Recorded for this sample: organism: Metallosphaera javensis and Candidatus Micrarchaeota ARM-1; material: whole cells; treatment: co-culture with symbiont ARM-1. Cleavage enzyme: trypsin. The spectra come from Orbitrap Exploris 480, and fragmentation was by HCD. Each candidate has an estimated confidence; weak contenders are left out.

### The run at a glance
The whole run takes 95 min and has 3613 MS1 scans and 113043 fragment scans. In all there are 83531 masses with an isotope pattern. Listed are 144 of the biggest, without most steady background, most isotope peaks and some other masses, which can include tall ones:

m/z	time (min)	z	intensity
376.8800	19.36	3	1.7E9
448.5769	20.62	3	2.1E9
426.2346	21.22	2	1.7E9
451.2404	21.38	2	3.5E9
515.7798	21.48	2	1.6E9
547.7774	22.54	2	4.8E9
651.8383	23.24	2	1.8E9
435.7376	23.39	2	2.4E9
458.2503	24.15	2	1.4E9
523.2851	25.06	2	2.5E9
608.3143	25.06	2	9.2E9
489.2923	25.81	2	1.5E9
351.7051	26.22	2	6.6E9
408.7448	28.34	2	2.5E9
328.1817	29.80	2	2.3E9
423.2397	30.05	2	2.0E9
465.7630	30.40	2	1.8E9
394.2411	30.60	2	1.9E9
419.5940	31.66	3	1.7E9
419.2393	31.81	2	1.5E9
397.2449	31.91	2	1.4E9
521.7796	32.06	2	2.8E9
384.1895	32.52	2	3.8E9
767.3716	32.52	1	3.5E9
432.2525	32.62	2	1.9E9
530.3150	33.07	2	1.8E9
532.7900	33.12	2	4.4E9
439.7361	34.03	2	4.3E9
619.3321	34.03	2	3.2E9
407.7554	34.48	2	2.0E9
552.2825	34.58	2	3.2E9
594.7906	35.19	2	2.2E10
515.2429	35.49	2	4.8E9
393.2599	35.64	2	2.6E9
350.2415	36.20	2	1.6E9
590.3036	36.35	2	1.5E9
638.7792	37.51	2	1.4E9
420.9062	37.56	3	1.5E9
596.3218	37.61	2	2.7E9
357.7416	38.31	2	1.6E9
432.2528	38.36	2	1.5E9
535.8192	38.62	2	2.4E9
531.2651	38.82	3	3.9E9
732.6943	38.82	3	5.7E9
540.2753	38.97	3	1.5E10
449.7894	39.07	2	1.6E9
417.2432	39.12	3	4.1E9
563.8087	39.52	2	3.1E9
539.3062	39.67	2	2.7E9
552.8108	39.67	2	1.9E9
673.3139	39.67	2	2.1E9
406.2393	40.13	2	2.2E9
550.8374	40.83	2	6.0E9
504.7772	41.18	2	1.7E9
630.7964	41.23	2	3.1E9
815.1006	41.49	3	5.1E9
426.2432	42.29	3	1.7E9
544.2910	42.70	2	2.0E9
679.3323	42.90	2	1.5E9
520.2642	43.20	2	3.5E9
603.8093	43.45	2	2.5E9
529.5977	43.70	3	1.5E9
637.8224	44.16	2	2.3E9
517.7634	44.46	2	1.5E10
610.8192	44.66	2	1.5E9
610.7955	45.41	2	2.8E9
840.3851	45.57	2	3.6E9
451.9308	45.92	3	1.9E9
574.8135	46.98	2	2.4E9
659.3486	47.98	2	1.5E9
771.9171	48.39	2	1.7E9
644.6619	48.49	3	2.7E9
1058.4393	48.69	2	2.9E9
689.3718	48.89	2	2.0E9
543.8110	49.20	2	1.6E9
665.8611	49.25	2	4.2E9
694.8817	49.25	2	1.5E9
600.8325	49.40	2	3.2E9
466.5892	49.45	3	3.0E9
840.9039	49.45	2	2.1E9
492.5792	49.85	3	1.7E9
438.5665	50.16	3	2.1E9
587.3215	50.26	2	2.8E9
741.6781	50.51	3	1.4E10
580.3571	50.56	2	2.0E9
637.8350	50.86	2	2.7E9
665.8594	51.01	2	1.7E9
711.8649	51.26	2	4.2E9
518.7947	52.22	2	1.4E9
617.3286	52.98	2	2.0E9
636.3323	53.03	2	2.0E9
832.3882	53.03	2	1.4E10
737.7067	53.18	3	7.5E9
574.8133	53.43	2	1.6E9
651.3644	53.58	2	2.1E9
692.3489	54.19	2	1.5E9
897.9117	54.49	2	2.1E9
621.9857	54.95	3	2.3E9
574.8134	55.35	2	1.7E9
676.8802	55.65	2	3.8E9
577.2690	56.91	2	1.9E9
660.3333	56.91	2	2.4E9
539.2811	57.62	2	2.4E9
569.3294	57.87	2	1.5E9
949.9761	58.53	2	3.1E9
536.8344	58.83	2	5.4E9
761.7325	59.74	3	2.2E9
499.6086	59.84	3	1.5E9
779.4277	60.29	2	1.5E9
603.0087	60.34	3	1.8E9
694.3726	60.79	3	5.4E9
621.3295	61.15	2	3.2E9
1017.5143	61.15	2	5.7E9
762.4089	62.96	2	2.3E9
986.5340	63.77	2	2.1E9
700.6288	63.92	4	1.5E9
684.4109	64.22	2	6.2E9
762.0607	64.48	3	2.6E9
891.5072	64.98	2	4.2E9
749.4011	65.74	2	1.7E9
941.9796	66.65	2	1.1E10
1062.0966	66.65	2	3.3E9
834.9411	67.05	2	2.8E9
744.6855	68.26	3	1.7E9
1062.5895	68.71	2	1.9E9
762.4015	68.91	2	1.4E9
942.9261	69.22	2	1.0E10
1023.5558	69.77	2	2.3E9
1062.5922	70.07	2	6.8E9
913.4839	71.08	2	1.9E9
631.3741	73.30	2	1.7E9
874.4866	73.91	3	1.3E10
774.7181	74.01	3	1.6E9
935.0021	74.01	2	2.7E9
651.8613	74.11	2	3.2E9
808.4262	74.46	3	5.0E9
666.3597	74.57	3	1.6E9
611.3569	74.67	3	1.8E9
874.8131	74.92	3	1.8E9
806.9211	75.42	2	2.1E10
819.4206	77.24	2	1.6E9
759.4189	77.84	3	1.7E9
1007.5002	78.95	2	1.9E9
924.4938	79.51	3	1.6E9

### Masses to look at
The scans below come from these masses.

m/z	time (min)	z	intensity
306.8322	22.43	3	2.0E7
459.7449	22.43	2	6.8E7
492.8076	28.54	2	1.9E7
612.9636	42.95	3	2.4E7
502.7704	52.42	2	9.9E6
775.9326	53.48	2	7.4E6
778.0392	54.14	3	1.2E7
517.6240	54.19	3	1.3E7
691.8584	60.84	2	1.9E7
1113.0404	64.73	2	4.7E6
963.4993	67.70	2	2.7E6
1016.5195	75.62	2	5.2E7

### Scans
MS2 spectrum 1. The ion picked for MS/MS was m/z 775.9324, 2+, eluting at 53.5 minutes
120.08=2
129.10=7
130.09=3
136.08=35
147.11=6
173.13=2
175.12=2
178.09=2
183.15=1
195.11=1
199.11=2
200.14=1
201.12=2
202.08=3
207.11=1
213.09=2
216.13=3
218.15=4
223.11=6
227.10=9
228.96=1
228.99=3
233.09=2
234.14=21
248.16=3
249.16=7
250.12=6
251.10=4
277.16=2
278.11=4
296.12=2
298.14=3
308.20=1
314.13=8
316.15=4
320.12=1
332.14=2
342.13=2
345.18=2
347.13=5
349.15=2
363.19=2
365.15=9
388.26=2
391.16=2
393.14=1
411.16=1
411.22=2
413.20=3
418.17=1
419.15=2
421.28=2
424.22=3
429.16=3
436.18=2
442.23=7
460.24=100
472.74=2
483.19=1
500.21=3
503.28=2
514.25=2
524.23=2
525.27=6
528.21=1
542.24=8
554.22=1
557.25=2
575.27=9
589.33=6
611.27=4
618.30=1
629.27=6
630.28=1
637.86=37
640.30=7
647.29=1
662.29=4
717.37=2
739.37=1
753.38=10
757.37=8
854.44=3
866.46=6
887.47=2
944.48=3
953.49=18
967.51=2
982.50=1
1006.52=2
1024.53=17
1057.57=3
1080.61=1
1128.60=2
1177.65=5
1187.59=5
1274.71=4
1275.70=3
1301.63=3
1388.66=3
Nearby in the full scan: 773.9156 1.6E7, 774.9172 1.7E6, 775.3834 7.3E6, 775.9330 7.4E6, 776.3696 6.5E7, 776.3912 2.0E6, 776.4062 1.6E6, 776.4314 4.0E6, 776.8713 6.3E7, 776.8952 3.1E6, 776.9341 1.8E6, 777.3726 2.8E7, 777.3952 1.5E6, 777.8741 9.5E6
Suggested sequence: unknown

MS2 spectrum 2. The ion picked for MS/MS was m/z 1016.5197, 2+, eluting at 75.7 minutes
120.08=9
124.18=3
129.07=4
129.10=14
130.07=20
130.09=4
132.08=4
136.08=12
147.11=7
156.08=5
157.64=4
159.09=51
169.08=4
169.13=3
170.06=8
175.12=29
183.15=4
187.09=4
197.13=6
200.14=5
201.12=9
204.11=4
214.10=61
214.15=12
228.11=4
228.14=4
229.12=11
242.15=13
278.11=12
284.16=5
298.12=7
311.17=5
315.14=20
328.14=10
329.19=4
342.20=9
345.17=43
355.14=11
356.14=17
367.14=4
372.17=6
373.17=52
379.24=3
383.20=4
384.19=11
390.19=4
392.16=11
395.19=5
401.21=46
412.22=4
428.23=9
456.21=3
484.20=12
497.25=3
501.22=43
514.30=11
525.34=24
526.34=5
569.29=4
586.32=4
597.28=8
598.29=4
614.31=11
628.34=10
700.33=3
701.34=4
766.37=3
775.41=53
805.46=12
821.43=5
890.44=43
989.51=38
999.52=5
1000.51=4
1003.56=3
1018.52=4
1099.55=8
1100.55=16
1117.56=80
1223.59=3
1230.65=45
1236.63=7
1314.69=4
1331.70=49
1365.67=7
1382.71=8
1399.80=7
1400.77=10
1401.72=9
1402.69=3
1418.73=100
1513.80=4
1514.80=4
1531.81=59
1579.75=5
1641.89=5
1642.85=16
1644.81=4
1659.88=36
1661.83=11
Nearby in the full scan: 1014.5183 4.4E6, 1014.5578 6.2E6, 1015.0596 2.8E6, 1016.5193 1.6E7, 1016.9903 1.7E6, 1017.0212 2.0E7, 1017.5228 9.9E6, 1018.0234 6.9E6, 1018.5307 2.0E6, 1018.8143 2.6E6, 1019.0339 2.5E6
Suggested sequence: WWQLSTIQVDFNLPER
Estimated probability: 0.99
Fragment ions: 120.08 -> imm. F, 159.09 -> imm. W, 175.12 -> y1, 201.12 -> internal-LS, 214.15 -> internal-QL-28, 242.15 -> internal-QL, 315.14 -> internal-WQ, 345.17 -> a2, 373.17 -> b2, 383.20 -> y3-18, 384.19 -> y3-17, 401.21 -> y3, 428.23 -> internal-WQL, 484.20 -> b3-17, 501.22 -> b3, 514.30 -> y4, 597.28 -> b4-17, 614.31 -> b4, 628.34 -> y5, 701.34 -> b5, 775.41 -> y6, 821.43 -> y14-18^2, 890.44 -> y7, 989.51 -> y8, 1099.55 -> y9-18, 1100.55 -> y9-17, 1117.56 -> y9, 1230.65 -> y10, 1331.70 -> y11, 1418.73 -> y12, 1513.80 -> y13-18, 1514.80 -> y13-17, 1531.81 -> y13, 1642.85 -> y14-17, 1659.88 -> y14

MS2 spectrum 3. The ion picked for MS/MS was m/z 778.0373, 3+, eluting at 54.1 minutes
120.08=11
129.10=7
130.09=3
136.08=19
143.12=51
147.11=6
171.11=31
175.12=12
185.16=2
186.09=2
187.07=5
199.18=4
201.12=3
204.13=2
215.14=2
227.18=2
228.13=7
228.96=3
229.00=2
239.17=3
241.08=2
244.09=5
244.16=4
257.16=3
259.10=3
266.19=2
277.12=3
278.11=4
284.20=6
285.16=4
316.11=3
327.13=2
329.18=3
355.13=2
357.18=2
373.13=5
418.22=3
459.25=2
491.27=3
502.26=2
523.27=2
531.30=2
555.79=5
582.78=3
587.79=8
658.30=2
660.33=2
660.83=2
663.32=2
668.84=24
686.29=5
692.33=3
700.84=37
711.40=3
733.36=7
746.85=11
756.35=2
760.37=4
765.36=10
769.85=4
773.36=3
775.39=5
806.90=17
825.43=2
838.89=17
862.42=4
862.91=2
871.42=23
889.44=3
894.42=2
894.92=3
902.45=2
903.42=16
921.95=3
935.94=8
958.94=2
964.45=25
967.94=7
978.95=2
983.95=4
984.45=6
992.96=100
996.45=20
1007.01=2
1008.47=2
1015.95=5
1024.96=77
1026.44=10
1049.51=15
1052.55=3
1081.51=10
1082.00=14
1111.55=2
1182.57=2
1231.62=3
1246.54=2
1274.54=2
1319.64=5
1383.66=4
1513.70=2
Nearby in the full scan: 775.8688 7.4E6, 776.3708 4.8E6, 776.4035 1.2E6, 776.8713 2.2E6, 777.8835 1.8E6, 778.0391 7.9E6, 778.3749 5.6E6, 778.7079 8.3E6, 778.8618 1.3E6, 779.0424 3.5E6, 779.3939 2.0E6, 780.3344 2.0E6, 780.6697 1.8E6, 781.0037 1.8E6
Suggested sequence: GLIGGEEFEPEERNPM[Oxidation]IGWR
Estimated probability: 0.99
Fragment ions: 120.08 -> imm. F, 143.12 -> a2, 171.11 -> b2, 175.12 -> y1, 187.07 -> internal-GE, 199.18 -> internal-LI-28, 227.18 -> internal-LI, 228.13 -> internal-IGG, 244.09 -> internal-GGE, 266.19 -> b3-18, 277.12 -> internal-EF, 284.20 -> b3, 316.11 -> internal-GEE, 357.18 -> internal-IGGE, 373.13 -> internal-GGEE, 418.22 -> y3, 491.27 -> y8-64^2, 523.27 -> y8^2, 531.30 -> y4, 555.79 -> y9-64^2, 587.79 -> y9^2, 668.84 -> y11-64^2, 692.33 -> y11-17^2, 700.84 -> y11^2, 711.40 -> y6-64, 733.36 -> y12-64^2, 756.35 -> y12-18^2, 765.36 -> y12^2, 775.39 -> y6, 806.90 -> y13-64^2, 838.89 -> y13^2, 871.42 -> y14-64^2, 889.44 -> y7, 894.42 -> y14-18^2, 894.92 -> y14-18^2 isotope, 903.42 -> y14^2, 935.94 -> y15-64^2, 958.94 -> y15-18^2, 964.45 -> y16-64^2, 967.94 -> y15^2, 992.96 -> y17-64^2, 996.45 -> y16^2, 1015.95 -> y17-18^2, 1024.96 -> y17^2, 1383.66 -> y11-17

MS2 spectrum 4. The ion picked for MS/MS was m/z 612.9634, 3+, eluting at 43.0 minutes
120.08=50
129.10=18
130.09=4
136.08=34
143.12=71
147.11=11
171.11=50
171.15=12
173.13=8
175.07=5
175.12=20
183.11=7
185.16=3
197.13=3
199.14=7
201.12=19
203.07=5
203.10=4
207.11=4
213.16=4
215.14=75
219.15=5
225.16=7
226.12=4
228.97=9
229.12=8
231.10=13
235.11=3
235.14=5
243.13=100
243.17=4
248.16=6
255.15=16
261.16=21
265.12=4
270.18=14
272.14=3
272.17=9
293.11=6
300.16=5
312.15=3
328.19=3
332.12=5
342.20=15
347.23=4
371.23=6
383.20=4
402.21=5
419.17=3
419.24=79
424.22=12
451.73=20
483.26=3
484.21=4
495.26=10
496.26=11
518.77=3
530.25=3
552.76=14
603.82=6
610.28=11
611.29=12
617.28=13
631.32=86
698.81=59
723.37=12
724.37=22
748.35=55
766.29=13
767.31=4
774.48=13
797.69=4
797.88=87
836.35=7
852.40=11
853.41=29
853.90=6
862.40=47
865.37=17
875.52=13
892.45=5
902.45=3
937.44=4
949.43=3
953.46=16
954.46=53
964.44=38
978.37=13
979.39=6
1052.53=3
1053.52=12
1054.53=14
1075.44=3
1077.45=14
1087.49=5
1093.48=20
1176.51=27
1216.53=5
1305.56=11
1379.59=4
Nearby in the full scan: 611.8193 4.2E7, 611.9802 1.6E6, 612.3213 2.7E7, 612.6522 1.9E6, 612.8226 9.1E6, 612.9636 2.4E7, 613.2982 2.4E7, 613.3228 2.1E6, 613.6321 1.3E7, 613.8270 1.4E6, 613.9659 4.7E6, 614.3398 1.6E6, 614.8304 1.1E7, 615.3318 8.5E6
Suggested sequence: IEVVYESDRDPDFPR
Estimated probability: 0.99
Fragment ions: 120.08 -> imm. F, 136.08 -> imm. Y, 171.15 -> internal-VV-28, 175.07 -> internal-SD-28, 175.12 -> y1, 199.14 -> internal-VV, 201.12 -> internal-EV-28, 203.07 -> internal-SD, 215.14 -> a2, 229.12 -> internal-EV, 243.13 -> b2, 255.15 -> y2-17, 265.12 -> internal-YE-28, 272.14 -> internal-DR, 272.17 -> y2, 293.11 -> internal-YE, 328.19 -> internal-EVV, 342.20 -> b3, 402.21 -> y3-17, 419.24 -> y3, 451.73 -> y7^2, 552.76 -> y9^2, 617.28 -> y10^2, 631.32 -> y5, 698.81 -> y11^2, 748.35 -> y12^2, 797.88 -> y13^2, 862.40 -> y14^2, 902.45 -> y7, 1087.49 -> y9-17, 1216.53 -> y10-17, 1379.59 -> y11-17

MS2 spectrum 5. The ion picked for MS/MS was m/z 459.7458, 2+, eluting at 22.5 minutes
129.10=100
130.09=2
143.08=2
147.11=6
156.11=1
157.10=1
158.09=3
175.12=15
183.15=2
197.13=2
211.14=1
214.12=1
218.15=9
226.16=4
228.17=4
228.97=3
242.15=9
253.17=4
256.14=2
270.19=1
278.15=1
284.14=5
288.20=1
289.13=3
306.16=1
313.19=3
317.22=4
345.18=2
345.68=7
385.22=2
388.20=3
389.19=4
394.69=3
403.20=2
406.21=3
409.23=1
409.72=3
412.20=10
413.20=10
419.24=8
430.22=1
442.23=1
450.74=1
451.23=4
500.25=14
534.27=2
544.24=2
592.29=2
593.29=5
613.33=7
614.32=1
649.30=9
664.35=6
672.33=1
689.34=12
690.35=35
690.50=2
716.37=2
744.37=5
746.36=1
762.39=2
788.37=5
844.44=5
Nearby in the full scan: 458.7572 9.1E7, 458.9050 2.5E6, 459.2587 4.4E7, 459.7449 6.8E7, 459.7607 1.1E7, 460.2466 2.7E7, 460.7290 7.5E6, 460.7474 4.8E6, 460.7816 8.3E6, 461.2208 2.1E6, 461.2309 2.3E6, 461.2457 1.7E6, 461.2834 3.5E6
Suggested sequence: LRDDIMR
Estimated probability: 0.99
Fragment ions: 158.09 -> y1-17, 175.12 -> y1, 253.17 -> b2-17, 270.19 -> b2, 289.13 -> y2-17, 306.16 -> y2, 385.22 -> b3, 394.69 -> y6-17^2, 403.20 -> y6^2, 419.24 -> y3, 450.74 -> parent-18^2, 451.23 -> parent-17^2, 500.25 -> b4, 534.27 -> y4, 613.33 -> b5, 649.30 -> y5, 716.37 -> a6, 744.37 -> b6, 788.37 -> y6-17

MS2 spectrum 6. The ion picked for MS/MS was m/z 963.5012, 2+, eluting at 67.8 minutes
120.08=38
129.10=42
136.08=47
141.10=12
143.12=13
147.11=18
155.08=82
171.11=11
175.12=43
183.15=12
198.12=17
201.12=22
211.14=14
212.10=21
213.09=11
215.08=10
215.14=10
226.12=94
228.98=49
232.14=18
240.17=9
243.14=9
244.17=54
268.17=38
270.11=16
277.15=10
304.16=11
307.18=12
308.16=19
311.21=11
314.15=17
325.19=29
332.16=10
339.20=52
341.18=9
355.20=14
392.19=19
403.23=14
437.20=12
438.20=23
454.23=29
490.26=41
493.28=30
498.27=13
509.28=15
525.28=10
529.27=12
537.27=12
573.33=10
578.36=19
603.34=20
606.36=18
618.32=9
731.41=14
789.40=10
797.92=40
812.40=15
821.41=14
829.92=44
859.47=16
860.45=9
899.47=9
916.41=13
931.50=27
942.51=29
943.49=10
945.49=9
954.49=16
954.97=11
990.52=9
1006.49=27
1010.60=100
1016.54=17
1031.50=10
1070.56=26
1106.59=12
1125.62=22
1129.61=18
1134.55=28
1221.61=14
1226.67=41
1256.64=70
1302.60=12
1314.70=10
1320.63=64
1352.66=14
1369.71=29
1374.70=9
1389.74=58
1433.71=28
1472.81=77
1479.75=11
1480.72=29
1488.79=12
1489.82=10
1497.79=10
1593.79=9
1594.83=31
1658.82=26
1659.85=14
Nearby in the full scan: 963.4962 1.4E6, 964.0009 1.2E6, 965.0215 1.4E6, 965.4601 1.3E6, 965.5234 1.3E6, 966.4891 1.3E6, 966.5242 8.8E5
Suggested sequence: PAGPDVYTDPNLIIVEGR
Estimated probability: 0.99
Fragment ions: 136.08 -> imm. Y, 141.10 -> a2, 175.12 -> y1, 198.12 -> a3, 226.12 -> b3, 232.14 -> y2, 270.11 -> internal-GPD, 325.19 -> internal-PNL, 438.20 -> b5, 537.27 -> b6, 573.33 -> y5, 916.41 -> b9, 954.49 -> parent-18^2, 1010.60 -> y9, 1125.62 -> y10, 1226.67 -> y11, 1389.74 -> y12, 1488.79 -> y13

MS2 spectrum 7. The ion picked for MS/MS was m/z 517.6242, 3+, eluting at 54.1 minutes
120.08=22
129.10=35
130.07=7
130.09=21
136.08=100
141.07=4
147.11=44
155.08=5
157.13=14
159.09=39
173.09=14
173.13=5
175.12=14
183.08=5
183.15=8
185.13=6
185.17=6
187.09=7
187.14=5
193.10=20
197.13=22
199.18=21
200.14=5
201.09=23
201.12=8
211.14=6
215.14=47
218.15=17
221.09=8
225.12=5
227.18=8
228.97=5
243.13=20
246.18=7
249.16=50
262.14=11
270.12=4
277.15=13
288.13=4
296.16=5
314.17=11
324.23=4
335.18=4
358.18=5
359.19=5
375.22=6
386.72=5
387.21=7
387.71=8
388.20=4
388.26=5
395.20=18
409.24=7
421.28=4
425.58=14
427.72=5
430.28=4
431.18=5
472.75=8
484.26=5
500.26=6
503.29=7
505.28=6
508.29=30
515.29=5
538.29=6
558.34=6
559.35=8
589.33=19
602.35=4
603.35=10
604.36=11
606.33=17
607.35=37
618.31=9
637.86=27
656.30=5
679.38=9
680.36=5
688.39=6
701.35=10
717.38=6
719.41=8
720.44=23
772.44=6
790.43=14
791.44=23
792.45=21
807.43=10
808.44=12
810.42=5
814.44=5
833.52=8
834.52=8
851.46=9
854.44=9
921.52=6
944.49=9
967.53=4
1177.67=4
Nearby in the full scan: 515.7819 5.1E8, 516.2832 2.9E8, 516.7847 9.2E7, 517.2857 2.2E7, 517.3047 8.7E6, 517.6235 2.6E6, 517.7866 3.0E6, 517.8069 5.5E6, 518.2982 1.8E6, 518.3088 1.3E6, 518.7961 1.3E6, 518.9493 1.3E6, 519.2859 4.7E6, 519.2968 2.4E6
Suggested sequence: unassigned

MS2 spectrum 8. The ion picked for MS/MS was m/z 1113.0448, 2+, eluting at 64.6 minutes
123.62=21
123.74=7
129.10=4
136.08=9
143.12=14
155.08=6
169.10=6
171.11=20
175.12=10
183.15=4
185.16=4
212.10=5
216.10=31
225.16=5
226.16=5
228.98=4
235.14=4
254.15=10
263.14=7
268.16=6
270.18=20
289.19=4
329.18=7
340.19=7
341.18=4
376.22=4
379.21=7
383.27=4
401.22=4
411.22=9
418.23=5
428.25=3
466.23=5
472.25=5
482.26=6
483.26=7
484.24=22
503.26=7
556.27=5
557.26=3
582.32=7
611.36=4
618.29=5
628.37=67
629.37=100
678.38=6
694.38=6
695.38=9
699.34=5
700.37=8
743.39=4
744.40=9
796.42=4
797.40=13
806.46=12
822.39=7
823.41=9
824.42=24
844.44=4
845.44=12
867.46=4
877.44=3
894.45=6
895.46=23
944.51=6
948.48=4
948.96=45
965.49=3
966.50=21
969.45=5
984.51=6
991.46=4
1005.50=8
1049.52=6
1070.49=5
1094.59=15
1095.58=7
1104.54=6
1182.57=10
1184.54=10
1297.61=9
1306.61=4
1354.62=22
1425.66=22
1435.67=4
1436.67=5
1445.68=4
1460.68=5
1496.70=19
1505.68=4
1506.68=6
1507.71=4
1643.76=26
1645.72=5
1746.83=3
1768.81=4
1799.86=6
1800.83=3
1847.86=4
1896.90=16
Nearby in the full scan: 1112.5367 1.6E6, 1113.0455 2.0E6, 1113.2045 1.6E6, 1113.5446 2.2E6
Suggested sequence: TNLPGVFAAGDC[Carbamidomethyl]TN[Deamidated]KWIGFR
Estimated probability: 0.98
Fragment ions: 175.12 -> y1, 216.10 -> b2, 254.15 -> internal-PGV, 268.16 -> internal-LPG, 329.18 -> b3, 379.21 -> y3, 401.22 -> internal-PGVF, 466.23 -> b5-17, 472.25 -> internal-PGVFA, 483.26 -> b5, 582.32 -> b6, 678.38 -> y5, 806.46 -> y6, 822.39 -> y14^2, 948.96 -> y17^2, 1005.50 -> y18^2, 1104.54 -> parent-17^2, 1182.57 -> y9, 1297.61 -> y10, 1354.62 -> y11, 1425.66 -> y12, 1496.70 -> y13, 1643.76 -> y14, 1799.86 -> y16, 1896.90 -> y17

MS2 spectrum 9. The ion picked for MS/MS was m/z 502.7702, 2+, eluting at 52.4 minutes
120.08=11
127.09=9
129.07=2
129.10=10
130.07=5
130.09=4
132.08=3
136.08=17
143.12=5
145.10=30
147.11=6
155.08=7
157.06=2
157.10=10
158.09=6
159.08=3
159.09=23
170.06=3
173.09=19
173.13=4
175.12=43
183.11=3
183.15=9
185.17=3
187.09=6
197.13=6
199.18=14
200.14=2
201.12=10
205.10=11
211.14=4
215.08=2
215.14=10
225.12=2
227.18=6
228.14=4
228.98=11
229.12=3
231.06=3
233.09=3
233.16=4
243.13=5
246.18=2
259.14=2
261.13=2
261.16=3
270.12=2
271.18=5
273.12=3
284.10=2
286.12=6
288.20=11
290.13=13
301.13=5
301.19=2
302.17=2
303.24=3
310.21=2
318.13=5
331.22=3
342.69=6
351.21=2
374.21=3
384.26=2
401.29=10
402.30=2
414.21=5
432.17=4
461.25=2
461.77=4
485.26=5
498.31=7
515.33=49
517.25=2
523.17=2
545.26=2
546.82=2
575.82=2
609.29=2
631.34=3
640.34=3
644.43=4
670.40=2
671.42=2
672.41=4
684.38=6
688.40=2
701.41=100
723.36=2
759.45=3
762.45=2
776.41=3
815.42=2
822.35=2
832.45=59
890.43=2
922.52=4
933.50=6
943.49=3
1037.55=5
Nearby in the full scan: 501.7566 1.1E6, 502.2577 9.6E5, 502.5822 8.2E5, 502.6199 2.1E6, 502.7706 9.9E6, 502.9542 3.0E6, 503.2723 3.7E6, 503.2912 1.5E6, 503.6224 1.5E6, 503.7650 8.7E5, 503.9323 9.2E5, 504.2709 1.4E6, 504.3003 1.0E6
Suggested sequence: ATMWNLIR
Estimated probability: 0.99
Fragment ions: 145.10 -> a2, 155.08 -> b2-18, 158.09 -> y1-17, 159.09 -> imm. W, 173.09 -> b2, 175.12 -> y1, 199.18 -> internal-LI-28, 200.14 -> internal-NL-28, 205.10 -> internal-TM-28, 215.08 -> internal-TM-18, 227.18 -> internal-LI, 228.14 -> internal-NL, 233.09 -> internal-TM, 271.18 -> y2-17, 286.12 -> b3-18, 288.20 -> y2, 290.13 -> internal-MW-28, 301.13 -> internal-WN, 318.13 -> internal-MW, 342.69 -> y5-17^2, 351.21 -> y5^2, 384.26 -> y3-17, 401.29 -> y3, 414.21 -> internal-WNL, 432.17 -> internal-MWN, 498.31 -> y4-17, 515.33 -> y4, 545.26 -> internal-MWNL, 684.38 -> y5-17, 701.41 -> y5, 815.42 -> y6-17, 832.45 -> y6, 933.50 -> y7

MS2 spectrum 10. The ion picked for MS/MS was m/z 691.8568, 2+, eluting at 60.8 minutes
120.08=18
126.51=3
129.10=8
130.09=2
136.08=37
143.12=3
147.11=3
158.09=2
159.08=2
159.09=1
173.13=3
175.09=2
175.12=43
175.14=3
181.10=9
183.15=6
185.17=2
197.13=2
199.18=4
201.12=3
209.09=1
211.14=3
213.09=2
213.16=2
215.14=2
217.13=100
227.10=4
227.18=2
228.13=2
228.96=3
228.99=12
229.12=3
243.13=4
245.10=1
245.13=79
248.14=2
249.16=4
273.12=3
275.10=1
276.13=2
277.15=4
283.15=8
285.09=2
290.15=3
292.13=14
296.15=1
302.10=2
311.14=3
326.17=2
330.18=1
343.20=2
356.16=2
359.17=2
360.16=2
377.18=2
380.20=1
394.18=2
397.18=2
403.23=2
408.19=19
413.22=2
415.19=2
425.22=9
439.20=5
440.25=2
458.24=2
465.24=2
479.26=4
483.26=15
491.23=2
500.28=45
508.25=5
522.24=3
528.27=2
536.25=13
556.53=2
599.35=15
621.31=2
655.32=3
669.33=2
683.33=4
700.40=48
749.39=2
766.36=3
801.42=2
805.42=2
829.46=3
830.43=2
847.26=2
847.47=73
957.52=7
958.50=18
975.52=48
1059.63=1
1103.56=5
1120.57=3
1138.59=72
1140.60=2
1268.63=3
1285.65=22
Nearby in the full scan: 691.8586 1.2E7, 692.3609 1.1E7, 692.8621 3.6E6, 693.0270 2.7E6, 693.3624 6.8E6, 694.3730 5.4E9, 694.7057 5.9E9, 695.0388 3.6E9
Suggested sequence: PFYQFTVPIDR
Estimated probability: 0.99
Fragment ions: 120.08 -> imm. F, 136.08 -> imm. Y, 158.09 -> y1-17, 173.13 -> internal-TV-28, 175.12 -> y1, 183.15 -> internal-PI-28, 197.13 -> internal-VP, 201.12 -> internal-TV, 211.14 -> internal-PI, 217.13 -> a2, 229.12 -> internal-ID, 245.13 -> b2, 248.14 -> internal-QF-28, 273.12 -> y2-17, 276.13 -> internal-QF, 283.15 -> internal-FY-28, 290.15 -> y2, 292.13 -> internal-YQ, 311.14 -> internal-FY, 326.17 -> internal-PID, 359.17 -> internal-QFT-18, 377.18 -> internal-QFT, 380.20 -> a3, 403.23 -> y3, 408.19 -> b3, 439.20 -> internal-FYQ, 479.26 -> y8-18^2, 483.26 -> y4-17, 500.28 -> y4, 508.25 -> a4, 536.25 -> b4, 599.35 -> y5, 700.40 -> y6, 766.36 -> b6-18, 829.46 -> y7-18, 830.43 -> y7-17, 847.47 -> y7, 957.52 -> y8-18, 958.50 -> y8-17, 975.52 -> y8, 1120.57 -> y9-18, 1138.59 -> y9, 1268.63 -> y10-17, 1285.65 -> y10

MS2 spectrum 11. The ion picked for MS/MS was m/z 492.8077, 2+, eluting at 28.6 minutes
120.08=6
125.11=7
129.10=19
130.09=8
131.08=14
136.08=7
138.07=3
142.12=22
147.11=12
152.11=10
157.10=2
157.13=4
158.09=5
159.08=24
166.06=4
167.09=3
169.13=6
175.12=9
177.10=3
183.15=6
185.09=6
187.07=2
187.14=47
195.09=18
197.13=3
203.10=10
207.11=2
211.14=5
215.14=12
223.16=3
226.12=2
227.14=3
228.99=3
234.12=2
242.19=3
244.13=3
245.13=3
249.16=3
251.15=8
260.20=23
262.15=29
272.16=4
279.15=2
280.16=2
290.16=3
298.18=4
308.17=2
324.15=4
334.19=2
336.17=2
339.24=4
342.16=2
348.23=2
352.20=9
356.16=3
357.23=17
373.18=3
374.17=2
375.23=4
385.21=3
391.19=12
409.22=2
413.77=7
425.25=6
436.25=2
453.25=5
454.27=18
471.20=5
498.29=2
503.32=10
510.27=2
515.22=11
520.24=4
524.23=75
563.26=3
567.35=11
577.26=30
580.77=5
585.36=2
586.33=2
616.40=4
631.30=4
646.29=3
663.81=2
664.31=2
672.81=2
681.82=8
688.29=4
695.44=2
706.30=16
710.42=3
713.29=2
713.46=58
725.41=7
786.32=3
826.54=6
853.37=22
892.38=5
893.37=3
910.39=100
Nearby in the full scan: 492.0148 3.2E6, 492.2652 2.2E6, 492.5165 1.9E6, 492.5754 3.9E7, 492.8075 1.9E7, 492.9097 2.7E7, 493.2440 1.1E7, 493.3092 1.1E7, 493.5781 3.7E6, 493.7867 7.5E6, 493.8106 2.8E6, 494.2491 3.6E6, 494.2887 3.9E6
Suggested sequence: SALPIKDLK
Estimated probability: 0.99
Fragment ions: 129.10 -> y1-18, 130.09 -> y1-17, 131.08 -> a2, 147.11 -> y1, 159.08 -> b2, 242.19 -> y2-18, 260.20 -> y2, 272.16 -> b3, 339.24 -> internal-PIK, 348.23 -> y6-18^2, 357.23 -> y6^2, 375.23 -> y3, 413.77 -> y7^2, 454.27 -> internal-PIKD, 503.32 -> y4, 567.35 -> internal-PIKDL, 616.40 -> y5, 695.44 -> y6-18, 713.46 -> y6, 725.41 -> b7, 826.54 -> y7
Further peaks fit a co-eluting peptide: LTTIHGFEGEESR, 3+, precursor 492.58. Ions: 215.14 -> b2, 262.15 -> y2, 391.19 -> y3, 520.24 -> y4, 577.26 -> y5, 706.30 -> y6, 853.37 -> y7, 910.39 -> y8

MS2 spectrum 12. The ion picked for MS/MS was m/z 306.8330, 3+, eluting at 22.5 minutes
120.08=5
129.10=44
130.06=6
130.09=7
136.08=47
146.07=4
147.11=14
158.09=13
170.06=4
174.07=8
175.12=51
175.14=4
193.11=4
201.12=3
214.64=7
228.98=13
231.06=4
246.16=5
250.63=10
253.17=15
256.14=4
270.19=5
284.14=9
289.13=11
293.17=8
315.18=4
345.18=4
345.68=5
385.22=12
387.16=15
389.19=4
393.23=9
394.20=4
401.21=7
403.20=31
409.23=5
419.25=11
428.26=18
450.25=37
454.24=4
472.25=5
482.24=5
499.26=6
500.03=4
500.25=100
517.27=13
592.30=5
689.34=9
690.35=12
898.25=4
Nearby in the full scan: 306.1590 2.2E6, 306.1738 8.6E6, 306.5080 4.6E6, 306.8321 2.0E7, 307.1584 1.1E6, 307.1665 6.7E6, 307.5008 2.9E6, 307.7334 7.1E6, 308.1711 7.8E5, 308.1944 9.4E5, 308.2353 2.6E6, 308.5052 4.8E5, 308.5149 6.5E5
The same neutral mass as scan 5, in a different charge state and at about the same time. Shared peaks include that scan's b2, b3, b4, y1, y3 and y6^2.
Suggested sequence: LRDDIMR
Estimated probability: 0.95
Fragment ions: 158.09 -> y1-17, 175.12 -> y1, 193.11 -> b3^2, 231.06 -> internal-DD, 250.63 -> b4^2, 253.17 -> b2-17, 270.19 -> b2, 289.13 -> y2-17, 385.22 -> b3, 387.16 -> internal-RDD, 394.20 -> y6-18^2, 403.20 -> y6^2, 419.25 -> y3, 472.25 -> a4, 482.24 -> b4-18, 500.25 -> b4

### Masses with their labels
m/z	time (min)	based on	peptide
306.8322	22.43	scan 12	LRDDIMR
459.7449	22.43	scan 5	LRDDIMR
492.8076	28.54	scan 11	SALPIKDLK
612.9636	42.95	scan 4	IEVVYESDRDPDFPR
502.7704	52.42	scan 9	ATMWNLIR
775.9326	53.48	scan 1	unknown
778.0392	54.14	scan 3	GLIGGEEFEPEERNPM[Oxidation]IGWR
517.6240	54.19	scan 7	unknown
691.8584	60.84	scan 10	PFYQFTVPIDR
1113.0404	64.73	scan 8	TNLPGVFAAGDC[Carbamidomethyl]TN[Deamidated]KWIGFR
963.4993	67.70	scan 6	PAGPDVYTDPNLIIVEGR
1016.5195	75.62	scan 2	WWQLSTIQVDFNLPER